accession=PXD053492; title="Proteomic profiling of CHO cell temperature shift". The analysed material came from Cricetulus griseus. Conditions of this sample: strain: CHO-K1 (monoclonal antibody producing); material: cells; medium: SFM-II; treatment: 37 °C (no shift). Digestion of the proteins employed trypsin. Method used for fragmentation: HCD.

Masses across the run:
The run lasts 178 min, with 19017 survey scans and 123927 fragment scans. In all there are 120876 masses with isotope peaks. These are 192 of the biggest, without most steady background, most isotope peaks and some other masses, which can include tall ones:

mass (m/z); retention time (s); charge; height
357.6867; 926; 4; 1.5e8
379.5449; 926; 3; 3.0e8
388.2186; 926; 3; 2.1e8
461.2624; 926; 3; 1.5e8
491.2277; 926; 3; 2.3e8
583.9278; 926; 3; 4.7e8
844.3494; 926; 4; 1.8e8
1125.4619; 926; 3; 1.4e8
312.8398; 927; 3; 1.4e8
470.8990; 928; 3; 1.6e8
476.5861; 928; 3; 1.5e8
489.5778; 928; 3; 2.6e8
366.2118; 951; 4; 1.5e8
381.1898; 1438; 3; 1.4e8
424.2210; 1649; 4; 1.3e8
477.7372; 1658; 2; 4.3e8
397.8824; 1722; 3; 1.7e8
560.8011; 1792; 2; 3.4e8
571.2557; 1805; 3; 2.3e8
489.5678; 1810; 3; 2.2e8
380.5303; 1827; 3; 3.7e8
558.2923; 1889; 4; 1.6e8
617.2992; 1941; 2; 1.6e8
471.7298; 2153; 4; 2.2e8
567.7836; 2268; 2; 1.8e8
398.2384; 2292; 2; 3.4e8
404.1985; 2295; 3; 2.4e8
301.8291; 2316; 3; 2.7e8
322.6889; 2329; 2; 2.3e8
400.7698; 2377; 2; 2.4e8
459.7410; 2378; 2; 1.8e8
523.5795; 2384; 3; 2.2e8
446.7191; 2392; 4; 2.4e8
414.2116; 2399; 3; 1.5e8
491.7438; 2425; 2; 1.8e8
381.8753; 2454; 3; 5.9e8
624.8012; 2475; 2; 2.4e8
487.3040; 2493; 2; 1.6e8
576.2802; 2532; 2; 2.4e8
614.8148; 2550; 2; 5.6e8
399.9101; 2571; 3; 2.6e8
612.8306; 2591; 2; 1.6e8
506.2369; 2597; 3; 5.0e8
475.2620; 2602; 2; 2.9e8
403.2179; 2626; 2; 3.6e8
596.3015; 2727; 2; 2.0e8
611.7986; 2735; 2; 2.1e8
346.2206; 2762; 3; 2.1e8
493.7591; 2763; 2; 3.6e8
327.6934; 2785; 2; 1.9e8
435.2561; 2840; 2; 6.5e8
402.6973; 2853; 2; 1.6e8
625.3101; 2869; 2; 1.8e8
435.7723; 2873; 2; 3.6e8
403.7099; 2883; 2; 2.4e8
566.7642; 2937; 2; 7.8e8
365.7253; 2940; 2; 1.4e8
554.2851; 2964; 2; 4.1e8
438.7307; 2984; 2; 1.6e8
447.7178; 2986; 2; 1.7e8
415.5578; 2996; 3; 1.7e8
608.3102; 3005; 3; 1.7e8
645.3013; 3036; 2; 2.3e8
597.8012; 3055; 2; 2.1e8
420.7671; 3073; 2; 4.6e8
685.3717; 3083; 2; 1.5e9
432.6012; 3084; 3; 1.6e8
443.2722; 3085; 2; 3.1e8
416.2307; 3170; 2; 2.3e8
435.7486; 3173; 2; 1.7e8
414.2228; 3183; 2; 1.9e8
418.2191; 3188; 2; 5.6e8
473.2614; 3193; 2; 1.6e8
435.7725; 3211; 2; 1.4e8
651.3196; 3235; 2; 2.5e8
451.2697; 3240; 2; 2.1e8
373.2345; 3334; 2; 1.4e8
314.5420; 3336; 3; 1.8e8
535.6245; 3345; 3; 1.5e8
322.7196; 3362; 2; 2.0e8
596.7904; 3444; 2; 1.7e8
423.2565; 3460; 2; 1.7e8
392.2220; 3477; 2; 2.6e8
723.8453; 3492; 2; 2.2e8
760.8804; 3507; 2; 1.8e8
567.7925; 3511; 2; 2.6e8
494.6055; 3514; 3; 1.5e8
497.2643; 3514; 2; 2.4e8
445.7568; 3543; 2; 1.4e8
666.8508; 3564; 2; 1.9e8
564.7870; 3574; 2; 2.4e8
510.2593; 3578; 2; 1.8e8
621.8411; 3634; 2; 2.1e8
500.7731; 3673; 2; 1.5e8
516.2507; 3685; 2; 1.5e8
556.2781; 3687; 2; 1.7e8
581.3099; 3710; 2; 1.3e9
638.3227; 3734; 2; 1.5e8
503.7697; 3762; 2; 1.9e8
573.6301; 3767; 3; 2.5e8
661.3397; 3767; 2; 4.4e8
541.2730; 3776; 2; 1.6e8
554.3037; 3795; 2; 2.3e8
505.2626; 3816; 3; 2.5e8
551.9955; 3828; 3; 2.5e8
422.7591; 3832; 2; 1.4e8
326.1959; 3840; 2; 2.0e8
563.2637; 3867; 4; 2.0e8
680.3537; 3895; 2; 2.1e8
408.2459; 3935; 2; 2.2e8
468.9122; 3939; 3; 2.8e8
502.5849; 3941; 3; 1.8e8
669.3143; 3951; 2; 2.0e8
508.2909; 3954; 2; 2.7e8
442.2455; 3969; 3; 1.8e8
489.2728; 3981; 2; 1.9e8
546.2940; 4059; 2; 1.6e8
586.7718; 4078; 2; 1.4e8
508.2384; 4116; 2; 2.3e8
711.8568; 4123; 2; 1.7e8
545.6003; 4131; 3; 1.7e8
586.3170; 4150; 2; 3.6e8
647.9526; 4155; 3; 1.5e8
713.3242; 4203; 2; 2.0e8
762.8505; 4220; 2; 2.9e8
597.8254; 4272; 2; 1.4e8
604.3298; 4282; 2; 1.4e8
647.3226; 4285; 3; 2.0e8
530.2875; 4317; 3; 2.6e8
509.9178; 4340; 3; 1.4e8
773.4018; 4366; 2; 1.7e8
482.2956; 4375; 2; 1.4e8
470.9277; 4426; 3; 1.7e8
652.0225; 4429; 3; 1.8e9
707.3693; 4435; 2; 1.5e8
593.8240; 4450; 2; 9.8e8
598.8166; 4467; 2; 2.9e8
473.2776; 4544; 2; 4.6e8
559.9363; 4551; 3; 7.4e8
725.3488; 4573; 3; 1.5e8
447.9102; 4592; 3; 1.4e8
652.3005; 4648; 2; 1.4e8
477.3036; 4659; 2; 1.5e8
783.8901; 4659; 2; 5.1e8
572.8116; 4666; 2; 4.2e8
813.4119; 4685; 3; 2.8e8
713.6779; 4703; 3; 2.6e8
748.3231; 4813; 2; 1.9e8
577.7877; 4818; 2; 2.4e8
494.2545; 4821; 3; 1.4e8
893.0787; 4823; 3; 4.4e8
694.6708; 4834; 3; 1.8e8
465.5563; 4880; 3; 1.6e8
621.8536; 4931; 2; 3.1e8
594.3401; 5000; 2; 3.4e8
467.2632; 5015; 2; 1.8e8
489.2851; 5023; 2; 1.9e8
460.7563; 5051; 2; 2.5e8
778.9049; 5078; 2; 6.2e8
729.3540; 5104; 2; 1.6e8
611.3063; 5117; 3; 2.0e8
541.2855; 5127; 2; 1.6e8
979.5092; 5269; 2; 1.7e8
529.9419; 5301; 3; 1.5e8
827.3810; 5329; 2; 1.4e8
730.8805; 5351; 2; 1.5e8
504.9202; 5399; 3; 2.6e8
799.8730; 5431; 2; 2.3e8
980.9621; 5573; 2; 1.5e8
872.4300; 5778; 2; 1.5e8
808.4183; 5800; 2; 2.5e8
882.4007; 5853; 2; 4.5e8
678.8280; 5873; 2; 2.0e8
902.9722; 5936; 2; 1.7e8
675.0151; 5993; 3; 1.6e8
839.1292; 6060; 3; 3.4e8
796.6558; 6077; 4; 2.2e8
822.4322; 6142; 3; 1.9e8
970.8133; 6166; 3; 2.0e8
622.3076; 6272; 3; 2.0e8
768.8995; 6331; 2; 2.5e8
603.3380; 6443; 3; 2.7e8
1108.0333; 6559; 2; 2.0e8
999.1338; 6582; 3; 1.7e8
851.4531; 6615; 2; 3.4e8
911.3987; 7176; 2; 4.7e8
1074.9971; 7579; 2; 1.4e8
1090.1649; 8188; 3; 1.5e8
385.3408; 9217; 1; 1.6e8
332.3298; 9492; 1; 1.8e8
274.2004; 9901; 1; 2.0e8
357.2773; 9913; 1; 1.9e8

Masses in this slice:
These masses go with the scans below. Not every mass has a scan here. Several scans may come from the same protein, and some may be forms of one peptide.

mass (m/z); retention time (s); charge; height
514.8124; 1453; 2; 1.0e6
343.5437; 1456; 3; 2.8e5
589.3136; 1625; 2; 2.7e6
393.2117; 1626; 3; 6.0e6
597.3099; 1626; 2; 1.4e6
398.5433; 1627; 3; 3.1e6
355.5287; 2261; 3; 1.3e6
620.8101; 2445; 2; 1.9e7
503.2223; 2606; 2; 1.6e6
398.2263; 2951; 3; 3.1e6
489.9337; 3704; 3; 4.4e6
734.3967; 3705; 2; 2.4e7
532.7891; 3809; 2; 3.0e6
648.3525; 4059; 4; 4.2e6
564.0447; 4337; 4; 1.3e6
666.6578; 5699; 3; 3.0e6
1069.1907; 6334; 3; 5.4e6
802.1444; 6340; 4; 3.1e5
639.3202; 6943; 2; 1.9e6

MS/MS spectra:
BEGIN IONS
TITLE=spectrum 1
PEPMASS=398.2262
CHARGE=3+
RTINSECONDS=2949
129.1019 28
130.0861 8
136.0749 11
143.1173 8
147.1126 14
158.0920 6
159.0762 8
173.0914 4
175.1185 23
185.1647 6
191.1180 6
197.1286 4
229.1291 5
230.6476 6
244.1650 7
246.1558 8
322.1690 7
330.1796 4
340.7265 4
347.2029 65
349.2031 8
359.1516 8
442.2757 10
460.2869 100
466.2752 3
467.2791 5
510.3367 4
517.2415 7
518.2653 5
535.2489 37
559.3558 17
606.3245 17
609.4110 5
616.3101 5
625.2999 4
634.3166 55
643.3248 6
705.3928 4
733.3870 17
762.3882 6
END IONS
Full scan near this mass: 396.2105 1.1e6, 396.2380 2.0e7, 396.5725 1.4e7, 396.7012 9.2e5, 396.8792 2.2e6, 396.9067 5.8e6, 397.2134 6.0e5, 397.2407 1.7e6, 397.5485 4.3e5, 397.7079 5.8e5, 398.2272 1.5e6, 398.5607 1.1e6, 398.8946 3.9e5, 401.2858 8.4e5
Peak assignments:
mz,ion
158.0920,y1-NH3
173.0914,internal TA
175.1185,y1
229.1291,y2-NH3
230.6476,y4^2+
246.1558,y2
330.1796,y3-NH3
347.2029,y3
442.2757,y4-H2O
460.2869,y4
517.2415,b5-H2O
535.2489,b5
559.3558,y5
606.3245,a6
616.3101,b6-H2O
634.3166,b6
705.3928,a7
733.3870,b7
Peptide matches: {"KFSGDVVLTAR": "99%"}
Protein: Carbonyl reductase (NADPH) (CHCR2, Q924V2)

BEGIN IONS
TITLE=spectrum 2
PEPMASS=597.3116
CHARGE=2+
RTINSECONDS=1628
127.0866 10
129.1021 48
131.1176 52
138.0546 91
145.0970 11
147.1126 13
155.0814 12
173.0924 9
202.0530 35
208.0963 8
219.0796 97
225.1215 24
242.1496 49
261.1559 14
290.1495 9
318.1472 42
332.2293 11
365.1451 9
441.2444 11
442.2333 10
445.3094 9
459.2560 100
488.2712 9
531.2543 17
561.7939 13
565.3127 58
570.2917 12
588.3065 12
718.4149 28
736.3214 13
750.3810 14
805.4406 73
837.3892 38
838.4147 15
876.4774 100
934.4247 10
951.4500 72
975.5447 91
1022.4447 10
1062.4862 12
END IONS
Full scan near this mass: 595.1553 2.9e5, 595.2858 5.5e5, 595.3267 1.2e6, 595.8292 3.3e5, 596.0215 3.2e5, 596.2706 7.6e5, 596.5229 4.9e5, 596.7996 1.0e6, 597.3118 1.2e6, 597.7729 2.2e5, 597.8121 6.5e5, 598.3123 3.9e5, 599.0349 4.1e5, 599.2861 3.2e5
Peak assignments:
mz,ion
129.1021,y1-H2O
147.1126,y1
155.0814,b2-CH4SO
219.0796,b2
290.1495,a3
318.1472,b3
332.2293,y3
445.3094,y4
488.2712,y10^2+
561.7939,y11^2+
565.3127,precursor-CH4SO^2+
588.3065,precursor-H2O^2+
718.4149,y7
805.4406,y8
876.4774,y9
975.5447,y10
Peptide matches: {"AM[Oxidation]VASGSELGKK": "99%"}
Protein: Adenylate kinase 2, mitochondrial (Ak2, A0A9J7FF76)

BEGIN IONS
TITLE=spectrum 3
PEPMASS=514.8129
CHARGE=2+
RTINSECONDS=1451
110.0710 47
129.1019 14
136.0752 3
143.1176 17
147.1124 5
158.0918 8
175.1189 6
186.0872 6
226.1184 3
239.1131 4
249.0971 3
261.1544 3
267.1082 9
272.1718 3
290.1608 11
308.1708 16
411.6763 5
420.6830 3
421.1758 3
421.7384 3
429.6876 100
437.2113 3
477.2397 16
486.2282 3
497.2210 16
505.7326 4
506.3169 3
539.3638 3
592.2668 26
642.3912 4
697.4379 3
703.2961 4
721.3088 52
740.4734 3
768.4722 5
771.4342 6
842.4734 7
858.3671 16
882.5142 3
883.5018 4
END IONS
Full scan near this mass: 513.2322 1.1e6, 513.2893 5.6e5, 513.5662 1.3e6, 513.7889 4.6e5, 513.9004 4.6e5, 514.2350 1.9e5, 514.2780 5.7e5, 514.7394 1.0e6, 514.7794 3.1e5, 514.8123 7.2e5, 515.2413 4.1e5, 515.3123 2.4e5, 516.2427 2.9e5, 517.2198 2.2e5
Peak assignments:
mz,ion
129.1019,y1-H2O
147.1124,y1
261.1544,y2
539.3638,b5
697.4379,b7
740.4734,a8
768.4722,b8
882.5142,b9
Peptide matches: {"RVALVTGANK": "90%"}
Protein: Carbonyl reductase (NADPH) (CHCR2, Q924V2)

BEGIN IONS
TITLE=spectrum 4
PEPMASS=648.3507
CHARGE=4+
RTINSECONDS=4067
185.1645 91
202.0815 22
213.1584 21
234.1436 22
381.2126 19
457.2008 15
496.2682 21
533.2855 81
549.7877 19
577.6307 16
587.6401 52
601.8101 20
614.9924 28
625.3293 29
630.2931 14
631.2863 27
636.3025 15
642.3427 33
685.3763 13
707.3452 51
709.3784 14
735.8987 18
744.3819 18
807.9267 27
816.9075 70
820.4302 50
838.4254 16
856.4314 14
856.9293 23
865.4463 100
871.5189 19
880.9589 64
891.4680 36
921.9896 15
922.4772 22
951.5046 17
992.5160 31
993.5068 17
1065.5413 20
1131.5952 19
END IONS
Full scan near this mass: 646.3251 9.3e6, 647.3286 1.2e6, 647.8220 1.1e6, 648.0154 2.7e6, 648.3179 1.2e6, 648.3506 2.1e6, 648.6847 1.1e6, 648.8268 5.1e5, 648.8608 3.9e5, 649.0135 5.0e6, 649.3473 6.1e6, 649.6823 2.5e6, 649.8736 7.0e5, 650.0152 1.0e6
Peak assignments: no assignments
Peptide matches: no reliable match

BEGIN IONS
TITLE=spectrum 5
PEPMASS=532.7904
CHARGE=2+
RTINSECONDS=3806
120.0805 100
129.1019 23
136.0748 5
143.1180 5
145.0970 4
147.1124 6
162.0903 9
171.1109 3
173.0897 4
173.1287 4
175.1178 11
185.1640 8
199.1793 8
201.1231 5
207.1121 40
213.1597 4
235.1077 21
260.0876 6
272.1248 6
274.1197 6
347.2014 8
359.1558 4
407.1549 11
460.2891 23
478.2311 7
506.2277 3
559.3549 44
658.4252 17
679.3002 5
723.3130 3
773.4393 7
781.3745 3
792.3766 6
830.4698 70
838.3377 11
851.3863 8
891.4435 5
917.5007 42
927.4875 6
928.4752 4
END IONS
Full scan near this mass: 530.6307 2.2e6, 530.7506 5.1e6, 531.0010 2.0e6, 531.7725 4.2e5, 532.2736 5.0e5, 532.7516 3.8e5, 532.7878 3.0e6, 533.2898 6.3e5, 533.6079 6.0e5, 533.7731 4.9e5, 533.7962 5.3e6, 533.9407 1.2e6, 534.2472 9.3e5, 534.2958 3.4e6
Against scan 1, this peptide measures about 128.09 Da lighter. Recurring here: scan 1's y1, y3, y4 and y5. Moved by the same mass: scan 1's b5 to 407.1549 (b4 here), b6 to 506.2277 (b5 here).
Peak assignments:
mz,ion
120.0805,imm F
145.0970,internal TA-CO
173.0897,internal TA
175.1178,y1
185.1640,internal VL-CO
207.1121,a2
213.1597,internal VL
235.1077,b2
260.0876,internal SGD
272.1248,internal GDV
274.1197,b3-H2O
347.2014,y3
359.1558,internal SGDV
407.1549,b4
460.2891,y4
478.2311,a5
506.2277,b5
559.3549,y5
658.4252,y6
773.4393,y7
830.4698,y8
917.5007,y9
Peptide matches: {"FSGDVVLTAR": "99%"}
Protein: Carbonyl reductase (NADPH) (CHCR2, Q924V2)

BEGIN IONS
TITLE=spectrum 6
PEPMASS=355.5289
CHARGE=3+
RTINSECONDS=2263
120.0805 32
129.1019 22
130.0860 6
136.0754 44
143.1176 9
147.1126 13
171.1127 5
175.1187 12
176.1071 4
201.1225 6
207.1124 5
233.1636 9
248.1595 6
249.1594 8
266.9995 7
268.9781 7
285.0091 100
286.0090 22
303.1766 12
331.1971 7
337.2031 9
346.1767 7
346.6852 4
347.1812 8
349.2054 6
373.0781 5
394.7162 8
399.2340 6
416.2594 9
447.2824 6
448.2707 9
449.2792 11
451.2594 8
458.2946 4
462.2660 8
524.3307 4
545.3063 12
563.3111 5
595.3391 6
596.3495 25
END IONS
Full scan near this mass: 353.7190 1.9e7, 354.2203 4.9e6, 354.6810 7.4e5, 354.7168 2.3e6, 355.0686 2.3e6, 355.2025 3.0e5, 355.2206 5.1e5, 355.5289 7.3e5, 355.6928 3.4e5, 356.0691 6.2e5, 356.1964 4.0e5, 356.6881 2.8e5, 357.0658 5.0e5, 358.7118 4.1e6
Peak assignments:
mz,ion
136.0754,imm Y
175.1187,y1
249.1594,a2
303.1766,y3
337.2031,y6^2+
394.7162,y7^2+
399.2340,y4-NH3
416.2594,y4
451.2594,y8^2+
545.3063,y5
Peptide matches: {"YLDKELAGR": "99%"}
Protein: Golgi-associated PDZ and coiled-coil motif-containing protein (Gopc, A0A8C2QGM2)

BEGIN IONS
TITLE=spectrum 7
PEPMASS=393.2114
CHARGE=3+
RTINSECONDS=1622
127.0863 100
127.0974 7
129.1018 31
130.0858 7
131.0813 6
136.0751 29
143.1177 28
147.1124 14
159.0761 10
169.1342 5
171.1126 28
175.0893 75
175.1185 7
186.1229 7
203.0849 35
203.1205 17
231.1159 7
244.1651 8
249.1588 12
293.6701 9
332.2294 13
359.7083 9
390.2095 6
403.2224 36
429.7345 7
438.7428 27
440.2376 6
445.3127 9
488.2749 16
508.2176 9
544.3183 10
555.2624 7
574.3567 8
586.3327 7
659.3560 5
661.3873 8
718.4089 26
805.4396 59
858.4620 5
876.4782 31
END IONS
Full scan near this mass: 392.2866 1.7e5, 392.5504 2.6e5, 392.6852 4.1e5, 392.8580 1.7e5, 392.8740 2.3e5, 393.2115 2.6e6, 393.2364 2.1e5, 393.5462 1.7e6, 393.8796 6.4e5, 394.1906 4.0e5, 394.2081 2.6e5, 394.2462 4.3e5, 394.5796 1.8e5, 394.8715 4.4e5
Compared with scan 2, this peptide measures about 16.00 Da lighter. Recurring here: that scan's y1, y3, y4, y7, y8, y9 and y10^2+. Moved by the same mass: scan 2's b2 to 203.0849.
Peak assignments:
mz,ion
129.1018,y1-H2O
130.0858,y1-NH3
131.0813,internal AS-CO
143.1177,internal VA-CO
147.1124,y1
159.0761,internal AS
171.1126,internal VA
175.0893,a2
186.1229,internal GK
203.0849,b2
203.1205,internal MV-CO
231.1159,internal MV
332.2294,y3
359.7083,y7^2+
403.2224,y8^2+
429.7345,y9-H2O^2+
438.7428,y9^2+
445.3127,y4
488.2749,y10^2+
574.3567,y5
661.3873,y6
718.4089,y7
805.4396,y8
858.4620,y9-H2O
876.4782,y9
Peptide matches: {"AMVASGSELGKK": "99%"}
Protein: Adenylate kinase 2, mitochondrial (Ak2, A0A9J7FF76)

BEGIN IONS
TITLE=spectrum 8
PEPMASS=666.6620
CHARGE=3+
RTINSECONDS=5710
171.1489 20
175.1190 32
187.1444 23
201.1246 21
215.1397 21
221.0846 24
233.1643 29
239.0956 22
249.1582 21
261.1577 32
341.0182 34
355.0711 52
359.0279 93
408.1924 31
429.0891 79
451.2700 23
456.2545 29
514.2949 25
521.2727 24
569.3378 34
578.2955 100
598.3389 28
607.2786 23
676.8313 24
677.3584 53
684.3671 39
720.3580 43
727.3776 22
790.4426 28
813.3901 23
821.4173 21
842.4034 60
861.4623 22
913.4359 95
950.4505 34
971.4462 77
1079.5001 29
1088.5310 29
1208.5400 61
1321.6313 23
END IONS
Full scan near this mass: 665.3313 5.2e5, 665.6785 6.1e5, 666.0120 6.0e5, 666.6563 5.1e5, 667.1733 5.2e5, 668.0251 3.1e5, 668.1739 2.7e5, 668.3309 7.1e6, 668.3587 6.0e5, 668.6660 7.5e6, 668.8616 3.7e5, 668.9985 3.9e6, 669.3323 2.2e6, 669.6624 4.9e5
Peak assignments:
mz,ion
261.1577,y2
408.1924,y3
514.2949,y5-CH4SO
521.2727,y4
578.2955,y5
607.2786,b5
677.3584,y6
720.3580,b6
790.4426,y7
821.4173,b7
950.4505,b8
1079.5001,b9
1208.5400,b10
1321.6313,b11
Peptide matches: {"FRSDTITEEELVGLM[Oxidation]NK": "99%"}
Protein: Carbonyl reductase (NADPH) (CHCR2, Q924V2)
Likely also present: RGEIIDNDLEDEFYLR, charge 3, m/z 666.32; its peaks: y1 175.1190, b4 456.2545, b5 569.3378, b6 684.3671, y5 727.3776, y6 842.4034, b8 913.4359, y7 971.4462

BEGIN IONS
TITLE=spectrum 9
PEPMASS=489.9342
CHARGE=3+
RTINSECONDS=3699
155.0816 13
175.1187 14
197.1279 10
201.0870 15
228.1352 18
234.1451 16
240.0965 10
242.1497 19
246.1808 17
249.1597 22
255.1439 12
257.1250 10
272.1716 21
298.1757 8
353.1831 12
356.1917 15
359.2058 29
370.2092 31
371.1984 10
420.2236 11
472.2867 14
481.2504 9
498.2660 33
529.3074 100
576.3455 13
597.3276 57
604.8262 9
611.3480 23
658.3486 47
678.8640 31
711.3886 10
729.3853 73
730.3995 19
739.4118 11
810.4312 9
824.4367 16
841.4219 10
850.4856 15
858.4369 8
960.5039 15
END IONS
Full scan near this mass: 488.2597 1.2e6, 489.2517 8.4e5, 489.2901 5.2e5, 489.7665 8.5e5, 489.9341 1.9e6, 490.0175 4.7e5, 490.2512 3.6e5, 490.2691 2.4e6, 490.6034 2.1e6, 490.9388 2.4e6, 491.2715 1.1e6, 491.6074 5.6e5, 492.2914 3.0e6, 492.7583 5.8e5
Peak assignments:
mz,ion
175.1187,y1
201.0870,internal AE
228.1352,y4-NH3^2+
242.1497,b3
255.1439,y2-NH3
257.1250,internal QQ
272.1716,y2
298.1757,internal LSP
353.1831,b4-NH3
356.1917,y7-H2O^2+
359.2058,y3
370.2092,b4
420.2236,y8-H2O^2+
472.2867,y4
498.2660,b5
529.3074,y5
604.8262,y11-H2O^2+
611.3480,b6
658.3486,y6
711.3886,y7-H2O
729.3853,y7
739.4118,b7
810.4312,b8
Peptide matches: {"AAVQQLQAEGLSPR": "99%"}
Protein: Carbonyl reductase (NADPH) (CHCR2, Q924V2)

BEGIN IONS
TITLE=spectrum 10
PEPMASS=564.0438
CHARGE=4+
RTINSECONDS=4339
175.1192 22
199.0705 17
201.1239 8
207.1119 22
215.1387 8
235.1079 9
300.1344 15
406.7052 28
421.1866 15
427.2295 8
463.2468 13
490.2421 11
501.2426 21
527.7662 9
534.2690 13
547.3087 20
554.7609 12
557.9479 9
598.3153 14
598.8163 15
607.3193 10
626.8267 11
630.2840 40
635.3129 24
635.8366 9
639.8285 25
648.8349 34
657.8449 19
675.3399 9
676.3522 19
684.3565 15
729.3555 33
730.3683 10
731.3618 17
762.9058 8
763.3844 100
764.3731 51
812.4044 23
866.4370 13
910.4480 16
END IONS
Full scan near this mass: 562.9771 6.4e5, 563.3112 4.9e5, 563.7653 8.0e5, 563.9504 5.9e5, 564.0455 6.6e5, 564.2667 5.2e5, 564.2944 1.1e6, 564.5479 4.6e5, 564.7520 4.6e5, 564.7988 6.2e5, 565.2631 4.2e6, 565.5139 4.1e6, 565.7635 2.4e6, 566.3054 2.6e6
Peak assignments:
mz,ion
175.1192,y1
501.2426,y3
598.3153,b10-H2O^2+
598.8163,b10-NH3^2+
607.3193,b10^2+
630.2840,y4
648.8349,b11-H2O^2+
657.8449,b11^2+
729.3555,y5
762.9058,b13^2+
866.4370,b7-NH3
Peptide matches: {"IRLEAYHTQTTPLVEYYR": "90%"}
Protein: Adenylate kinase 2, mitochondrial (Ak2, A0A9J7FF76)

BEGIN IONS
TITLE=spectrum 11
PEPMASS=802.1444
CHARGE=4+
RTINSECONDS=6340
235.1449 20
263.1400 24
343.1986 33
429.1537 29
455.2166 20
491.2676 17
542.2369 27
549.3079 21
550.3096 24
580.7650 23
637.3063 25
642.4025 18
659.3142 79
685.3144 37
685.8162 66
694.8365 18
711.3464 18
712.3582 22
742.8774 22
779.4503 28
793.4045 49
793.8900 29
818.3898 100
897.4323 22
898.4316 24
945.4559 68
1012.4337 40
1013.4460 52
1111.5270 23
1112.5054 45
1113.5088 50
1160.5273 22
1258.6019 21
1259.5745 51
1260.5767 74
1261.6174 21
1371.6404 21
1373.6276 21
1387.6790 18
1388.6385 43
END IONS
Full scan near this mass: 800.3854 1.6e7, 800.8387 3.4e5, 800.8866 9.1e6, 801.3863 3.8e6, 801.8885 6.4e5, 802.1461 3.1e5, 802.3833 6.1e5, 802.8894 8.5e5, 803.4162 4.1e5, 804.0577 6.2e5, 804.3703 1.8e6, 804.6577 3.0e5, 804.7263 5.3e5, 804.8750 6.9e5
Peak assignments:
mz,ion
818.3898,y15^2+
1160.5273,b11
Peptide matches: {"SPEEGAETPVYLALLPPDAEGPHGQFVQEK": "60%"}
Protein: Carbonyl reductase (NADPH) (CHCR2, Q924V2), if the peptide is right

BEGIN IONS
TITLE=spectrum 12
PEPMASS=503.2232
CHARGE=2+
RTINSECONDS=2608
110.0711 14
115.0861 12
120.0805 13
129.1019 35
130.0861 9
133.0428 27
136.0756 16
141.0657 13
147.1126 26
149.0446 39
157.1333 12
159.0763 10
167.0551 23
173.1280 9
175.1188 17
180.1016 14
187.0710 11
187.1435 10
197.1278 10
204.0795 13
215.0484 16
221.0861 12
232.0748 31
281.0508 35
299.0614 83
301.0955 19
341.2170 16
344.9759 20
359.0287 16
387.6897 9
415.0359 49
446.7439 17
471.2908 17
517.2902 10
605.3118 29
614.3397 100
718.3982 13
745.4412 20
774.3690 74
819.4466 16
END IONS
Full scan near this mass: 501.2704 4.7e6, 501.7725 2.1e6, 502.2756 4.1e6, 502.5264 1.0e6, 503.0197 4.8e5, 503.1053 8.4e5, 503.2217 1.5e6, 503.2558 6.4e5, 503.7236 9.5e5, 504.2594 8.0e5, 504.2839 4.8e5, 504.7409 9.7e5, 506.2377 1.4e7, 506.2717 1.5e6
Peak assignments:
mz,ion
133.0428,imm C(cam)
175.1188,y1
204.0795,a2
232.0748,b2
387.6897,y6^2+
517.2902,y4
614.3397,y5
774.3690,y6
Peptide matches: {"AC[Carbamidomethyl]C[Carbamidomethyl]PGWVR": "98%"}
Protein: Carbonyl reductase (NADPH) (CHCR2, Q924V2)

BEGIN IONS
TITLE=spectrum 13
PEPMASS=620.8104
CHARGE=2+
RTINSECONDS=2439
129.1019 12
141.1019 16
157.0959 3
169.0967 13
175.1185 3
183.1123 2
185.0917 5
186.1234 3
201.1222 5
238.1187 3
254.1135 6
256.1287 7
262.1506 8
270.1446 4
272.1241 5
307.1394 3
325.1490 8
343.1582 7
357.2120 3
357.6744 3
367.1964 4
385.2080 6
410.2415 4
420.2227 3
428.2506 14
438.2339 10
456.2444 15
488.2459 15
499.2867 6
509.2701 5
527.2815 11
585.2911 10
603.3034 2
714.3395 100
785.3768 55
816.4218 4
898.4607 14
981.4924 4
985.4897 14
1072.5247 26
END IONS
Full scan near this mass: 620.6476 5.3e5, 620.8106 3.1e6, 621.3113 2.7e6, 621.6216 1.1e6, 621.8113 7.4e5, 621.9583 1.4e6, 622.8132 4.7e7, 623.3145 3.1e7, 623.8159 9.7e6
Peak assignments:
mz,ion
141.1019,a2
157.0959,internal PS-CO
169.0967,b2
175.1185,y1
183.1123,internal SL-H2O
185.0917,internal PS
201.1222,internal SL
238.1187,b3-H2O
254.1135,internal PSS-H2O
256.1287,b3
262.1506,y2
272.1241,internal PSS
325.1490,b4-H2O
343.1582,b4
357.6744,y6^2+
385.2080,internal PSSL
428.2506,a5
438.2339,b5-H2O
456.2444,b5
488.2459,y4
499.2867,a6
509.2701,b6-H2O
527.2815,b6
585.2911,y11^2+
714.3395,y6
785.3768,y7
898.4607,y8
985.4897,y9
1072.5247,y10
Peptide matches: {"APSSLAPEPESR": "99%"}
Protein: Adenylate kinase 2, mitochondrial (Ak2, A0A9J7FF76)

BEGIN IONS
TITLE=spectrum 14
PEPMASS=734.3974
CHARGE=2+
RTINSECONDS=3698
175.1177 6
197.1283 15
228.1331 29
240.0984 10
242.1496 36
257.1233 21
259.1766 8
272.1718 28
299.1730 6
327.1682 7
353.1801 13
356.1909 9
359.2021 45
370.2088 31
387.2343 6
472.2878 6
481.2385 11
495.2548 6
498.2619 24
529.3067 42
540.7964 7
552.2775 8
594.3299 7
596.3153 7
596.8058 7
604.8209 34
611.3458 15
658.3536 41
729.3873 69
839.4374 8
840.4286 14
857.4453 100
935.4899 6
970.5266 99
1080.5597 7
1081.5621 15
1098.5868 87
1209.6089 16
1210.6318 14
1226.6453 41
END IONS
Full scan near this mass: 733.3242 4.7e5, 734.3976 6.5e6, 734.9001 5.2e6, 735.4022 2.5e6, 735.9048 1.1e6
Same neutral mass as scan 9, at another charge and at about the same time. Shared peaks include scan 9's b6, y1, y2, y3, y4, y5, y6 and y7.
Peak assignments:
mz,ion
175.1177,y1
228.1331,internal VQ
242.1496,b3
257.1233,internal QQ
272.1718,y2
299.1730,internal AVQ
353.1801,b4-NH3
356.1909,y7-H2O^2+
359.2021,y3
370.2088,b4
472.2878,y4
481.2385,b5-NH3
498.2619,b5
529.3067,y5
540.7964,y10-H2O^2+
594.3299,b6-NH3
604.8209,y11-H2O^2+
611.3458,b6
658.3536,y6
729.3873,y7
839.4374,y8-H2O
840.4286,y8-NH3
857.4453,y8
970.5266,y9
1081.5621,y10-NH3
1098.5868,y10
1209.6089,y11-NH3
1226.6453,y11
Peptide matches: {"AAVQQLQAEGLSPR": "99%"}
Protein: Carbonyl reductase (NADPH) (CHCR2, Q924V2)

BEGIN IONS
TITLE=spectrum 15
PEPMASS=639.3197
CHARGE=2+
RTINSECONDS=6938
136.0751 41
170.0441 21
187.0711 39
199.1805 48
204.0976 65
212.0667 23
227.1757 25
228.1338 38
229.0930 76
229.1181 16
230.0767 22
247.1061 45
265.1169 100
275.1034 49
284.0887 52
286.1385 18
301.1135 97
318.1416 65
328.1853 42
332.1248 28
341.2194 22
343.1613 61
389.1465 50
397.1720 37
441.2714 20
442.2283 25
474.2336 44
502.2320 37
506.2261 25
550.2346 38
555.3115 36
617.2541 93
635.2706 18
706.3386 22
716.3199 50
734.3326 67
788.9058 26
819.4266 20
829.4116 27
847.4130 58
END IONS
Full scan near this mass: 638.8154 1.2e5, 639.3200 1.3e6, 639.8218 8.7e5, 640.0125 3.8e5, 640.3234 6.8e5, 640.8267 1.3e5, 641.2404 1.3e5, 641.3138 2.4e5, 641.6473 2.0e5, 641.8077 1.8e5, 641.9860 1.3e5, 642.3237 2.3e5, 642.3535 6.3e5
Peak assignments:
mz,ion
136.0751,imm Y
187.0711,y2-NH3
199.1805,internal LI-CO
204.0976,y2
227.1757,internal LI
228.1338,internal IN
229.0930,internal NN
229.1181,internal LD
265.1169,a2
275.1034,b2-H2O
286.1385,internal GLD
301.1135,y3-NH3
318.1416,y3
328.1853,internal LDV
332.1248,b3-H2O
341.2194,internal LIN
343.1613,internal GGLD
389.1465,b4-H2O
441.2714,internal LDVL
502.2320,b5-H2O
617.2541,b6-H2O
635.2706,b6
706.3386,a7
716.3199,b7-H2O
734.3326,b7
819.4266,a8
829.4116,b8-H2O
847.4130,b8
Peptide matches: {"EYGGLDVLINNA": "90%"}
Protein: Carbonyl reductase (NADPH) (CHCR2, Q924V2)

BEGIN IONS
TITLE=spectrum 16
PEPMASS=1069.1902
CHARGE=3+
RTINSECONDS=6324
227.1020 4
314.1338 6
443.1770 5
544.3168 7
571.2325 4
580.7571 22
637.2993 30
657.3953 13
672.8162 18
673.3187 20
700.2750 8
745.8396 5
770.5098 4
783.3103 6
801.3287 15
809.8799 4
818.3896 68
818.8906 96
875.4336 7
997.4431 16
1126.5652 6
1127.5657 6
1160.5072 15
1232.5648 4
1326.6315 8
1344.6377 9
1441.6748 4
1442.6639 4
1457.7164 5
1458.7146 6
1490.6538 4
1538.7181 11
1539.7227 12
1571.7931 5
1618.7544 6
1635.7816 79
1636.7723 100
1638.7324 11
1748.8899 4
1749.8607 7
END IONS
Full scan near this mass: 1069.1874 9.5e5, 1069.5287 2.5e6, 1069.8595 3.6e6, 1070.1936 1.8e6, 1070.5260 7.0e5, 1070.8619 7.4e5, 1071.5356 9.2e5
Peak assignments:
mz,ion
227.1020,internal PE
314.1338,b3
443.1770,b4
571.2325,b6
657.3953,internal PVYLAL
700.2750,b7
783.3103,b8-H2O
801.3287,b8
809.8799,y15-NH3^2+
818.3896,y15^2+
818.8906,y15^2+ isotope
997.4431,b10
1126.5652,y10
1127.5657,y10 isotope
1160.5072,b11
1326.6315,y12
1344.6377,b13
1441.6748,y13
1457.7164,b14
1458.7146,b14 isotope
1538.7181,y14
1539.7227,y14 isotope
1618.7544,y15-NH3
1635.7816,y15
1636.7723,y15 isotope
1748.8899,y16
Peptide matches: {"SPEEGAETPVYLALLPPDAEGPHGQFVQEK": "55%", "PSEEGAETPVYLALLPPDAEGPHGQFVQEK": "30%"}
The order of two neighbouring residues is in doubt.
Protein: Carbonyl reductase (NADPH) (CHCR2, Q924V2), if the peptide is right

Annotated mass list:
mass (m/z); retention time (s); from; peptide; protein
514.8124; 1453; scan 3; RVALVTGANK; CHCR2
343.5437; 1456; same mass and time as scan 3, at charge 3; RVALVTGANK; CHCR2
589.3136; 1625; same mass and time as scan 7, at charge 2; AMVASGSELGKK; Ak2
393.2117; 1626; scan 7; AMVASGSELGKK; Ak2
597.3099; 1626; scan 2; AM[Oxidation]VASGSELGKK; Ak2
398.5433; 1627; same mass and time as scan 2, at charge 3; AM[Oxidation]VASGSELGKK; Ak2
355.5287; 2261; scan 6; YLDKELAGR; Gopc
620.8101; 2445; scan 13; APSSLAPEPESR; Ak2
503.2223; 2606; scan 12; AC[Carbamidomethyl]C[Carbamidomethyl]PGWVR; CHCR2
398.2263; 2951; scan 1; KFSGDVVLTAR; CHCR2
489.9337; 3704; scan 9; AAVQQLQAEGLSPR; CHCR2
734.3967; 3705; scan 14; AAVQQLQAEGLSPR; CHCR2
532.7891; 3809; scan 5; FSGDVVLTAR; CHCR2
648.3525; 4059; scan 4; unassigned; -
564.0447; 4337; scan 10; IRLEAYHTQTTPLVEYYR; Ak2
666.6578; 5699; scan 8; FRSDTITEEELVGLM[Oxidation]NK; CHCR2
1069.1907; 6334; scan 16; SPEEGAETPVYLALLPPDAEGPHGQFVQEK (uncertain); CHCR2, if the peptide is right
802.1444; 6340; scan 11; SPEEGAETPVYLALLPPDAEGPHGQFVQEK (uncertain); CHCR2, if the peptide is right
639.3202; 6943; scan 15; EYGGLDVLINNA; CHCR2

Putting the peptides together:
- Scans 1, 3, 5, 8, 9, 12, 14 and 15: 7 peptides of Carbonyl reductase (NADPH) (CHCR2, Q924V2). These scans cover residues 6-15, 28-38, 45-58, 80-91, 158-174 and 225-232 of its 277 residues. Scans 11 and 16 may belong here too.
- Scans 2, 7, 10 and 13: 3 peptides of Adenylate kinase 2, mitochondrial (Ak2, A0A9J7FF76). These scans cover residues 2-13, 52-63 and 185-202 of its 239 residues.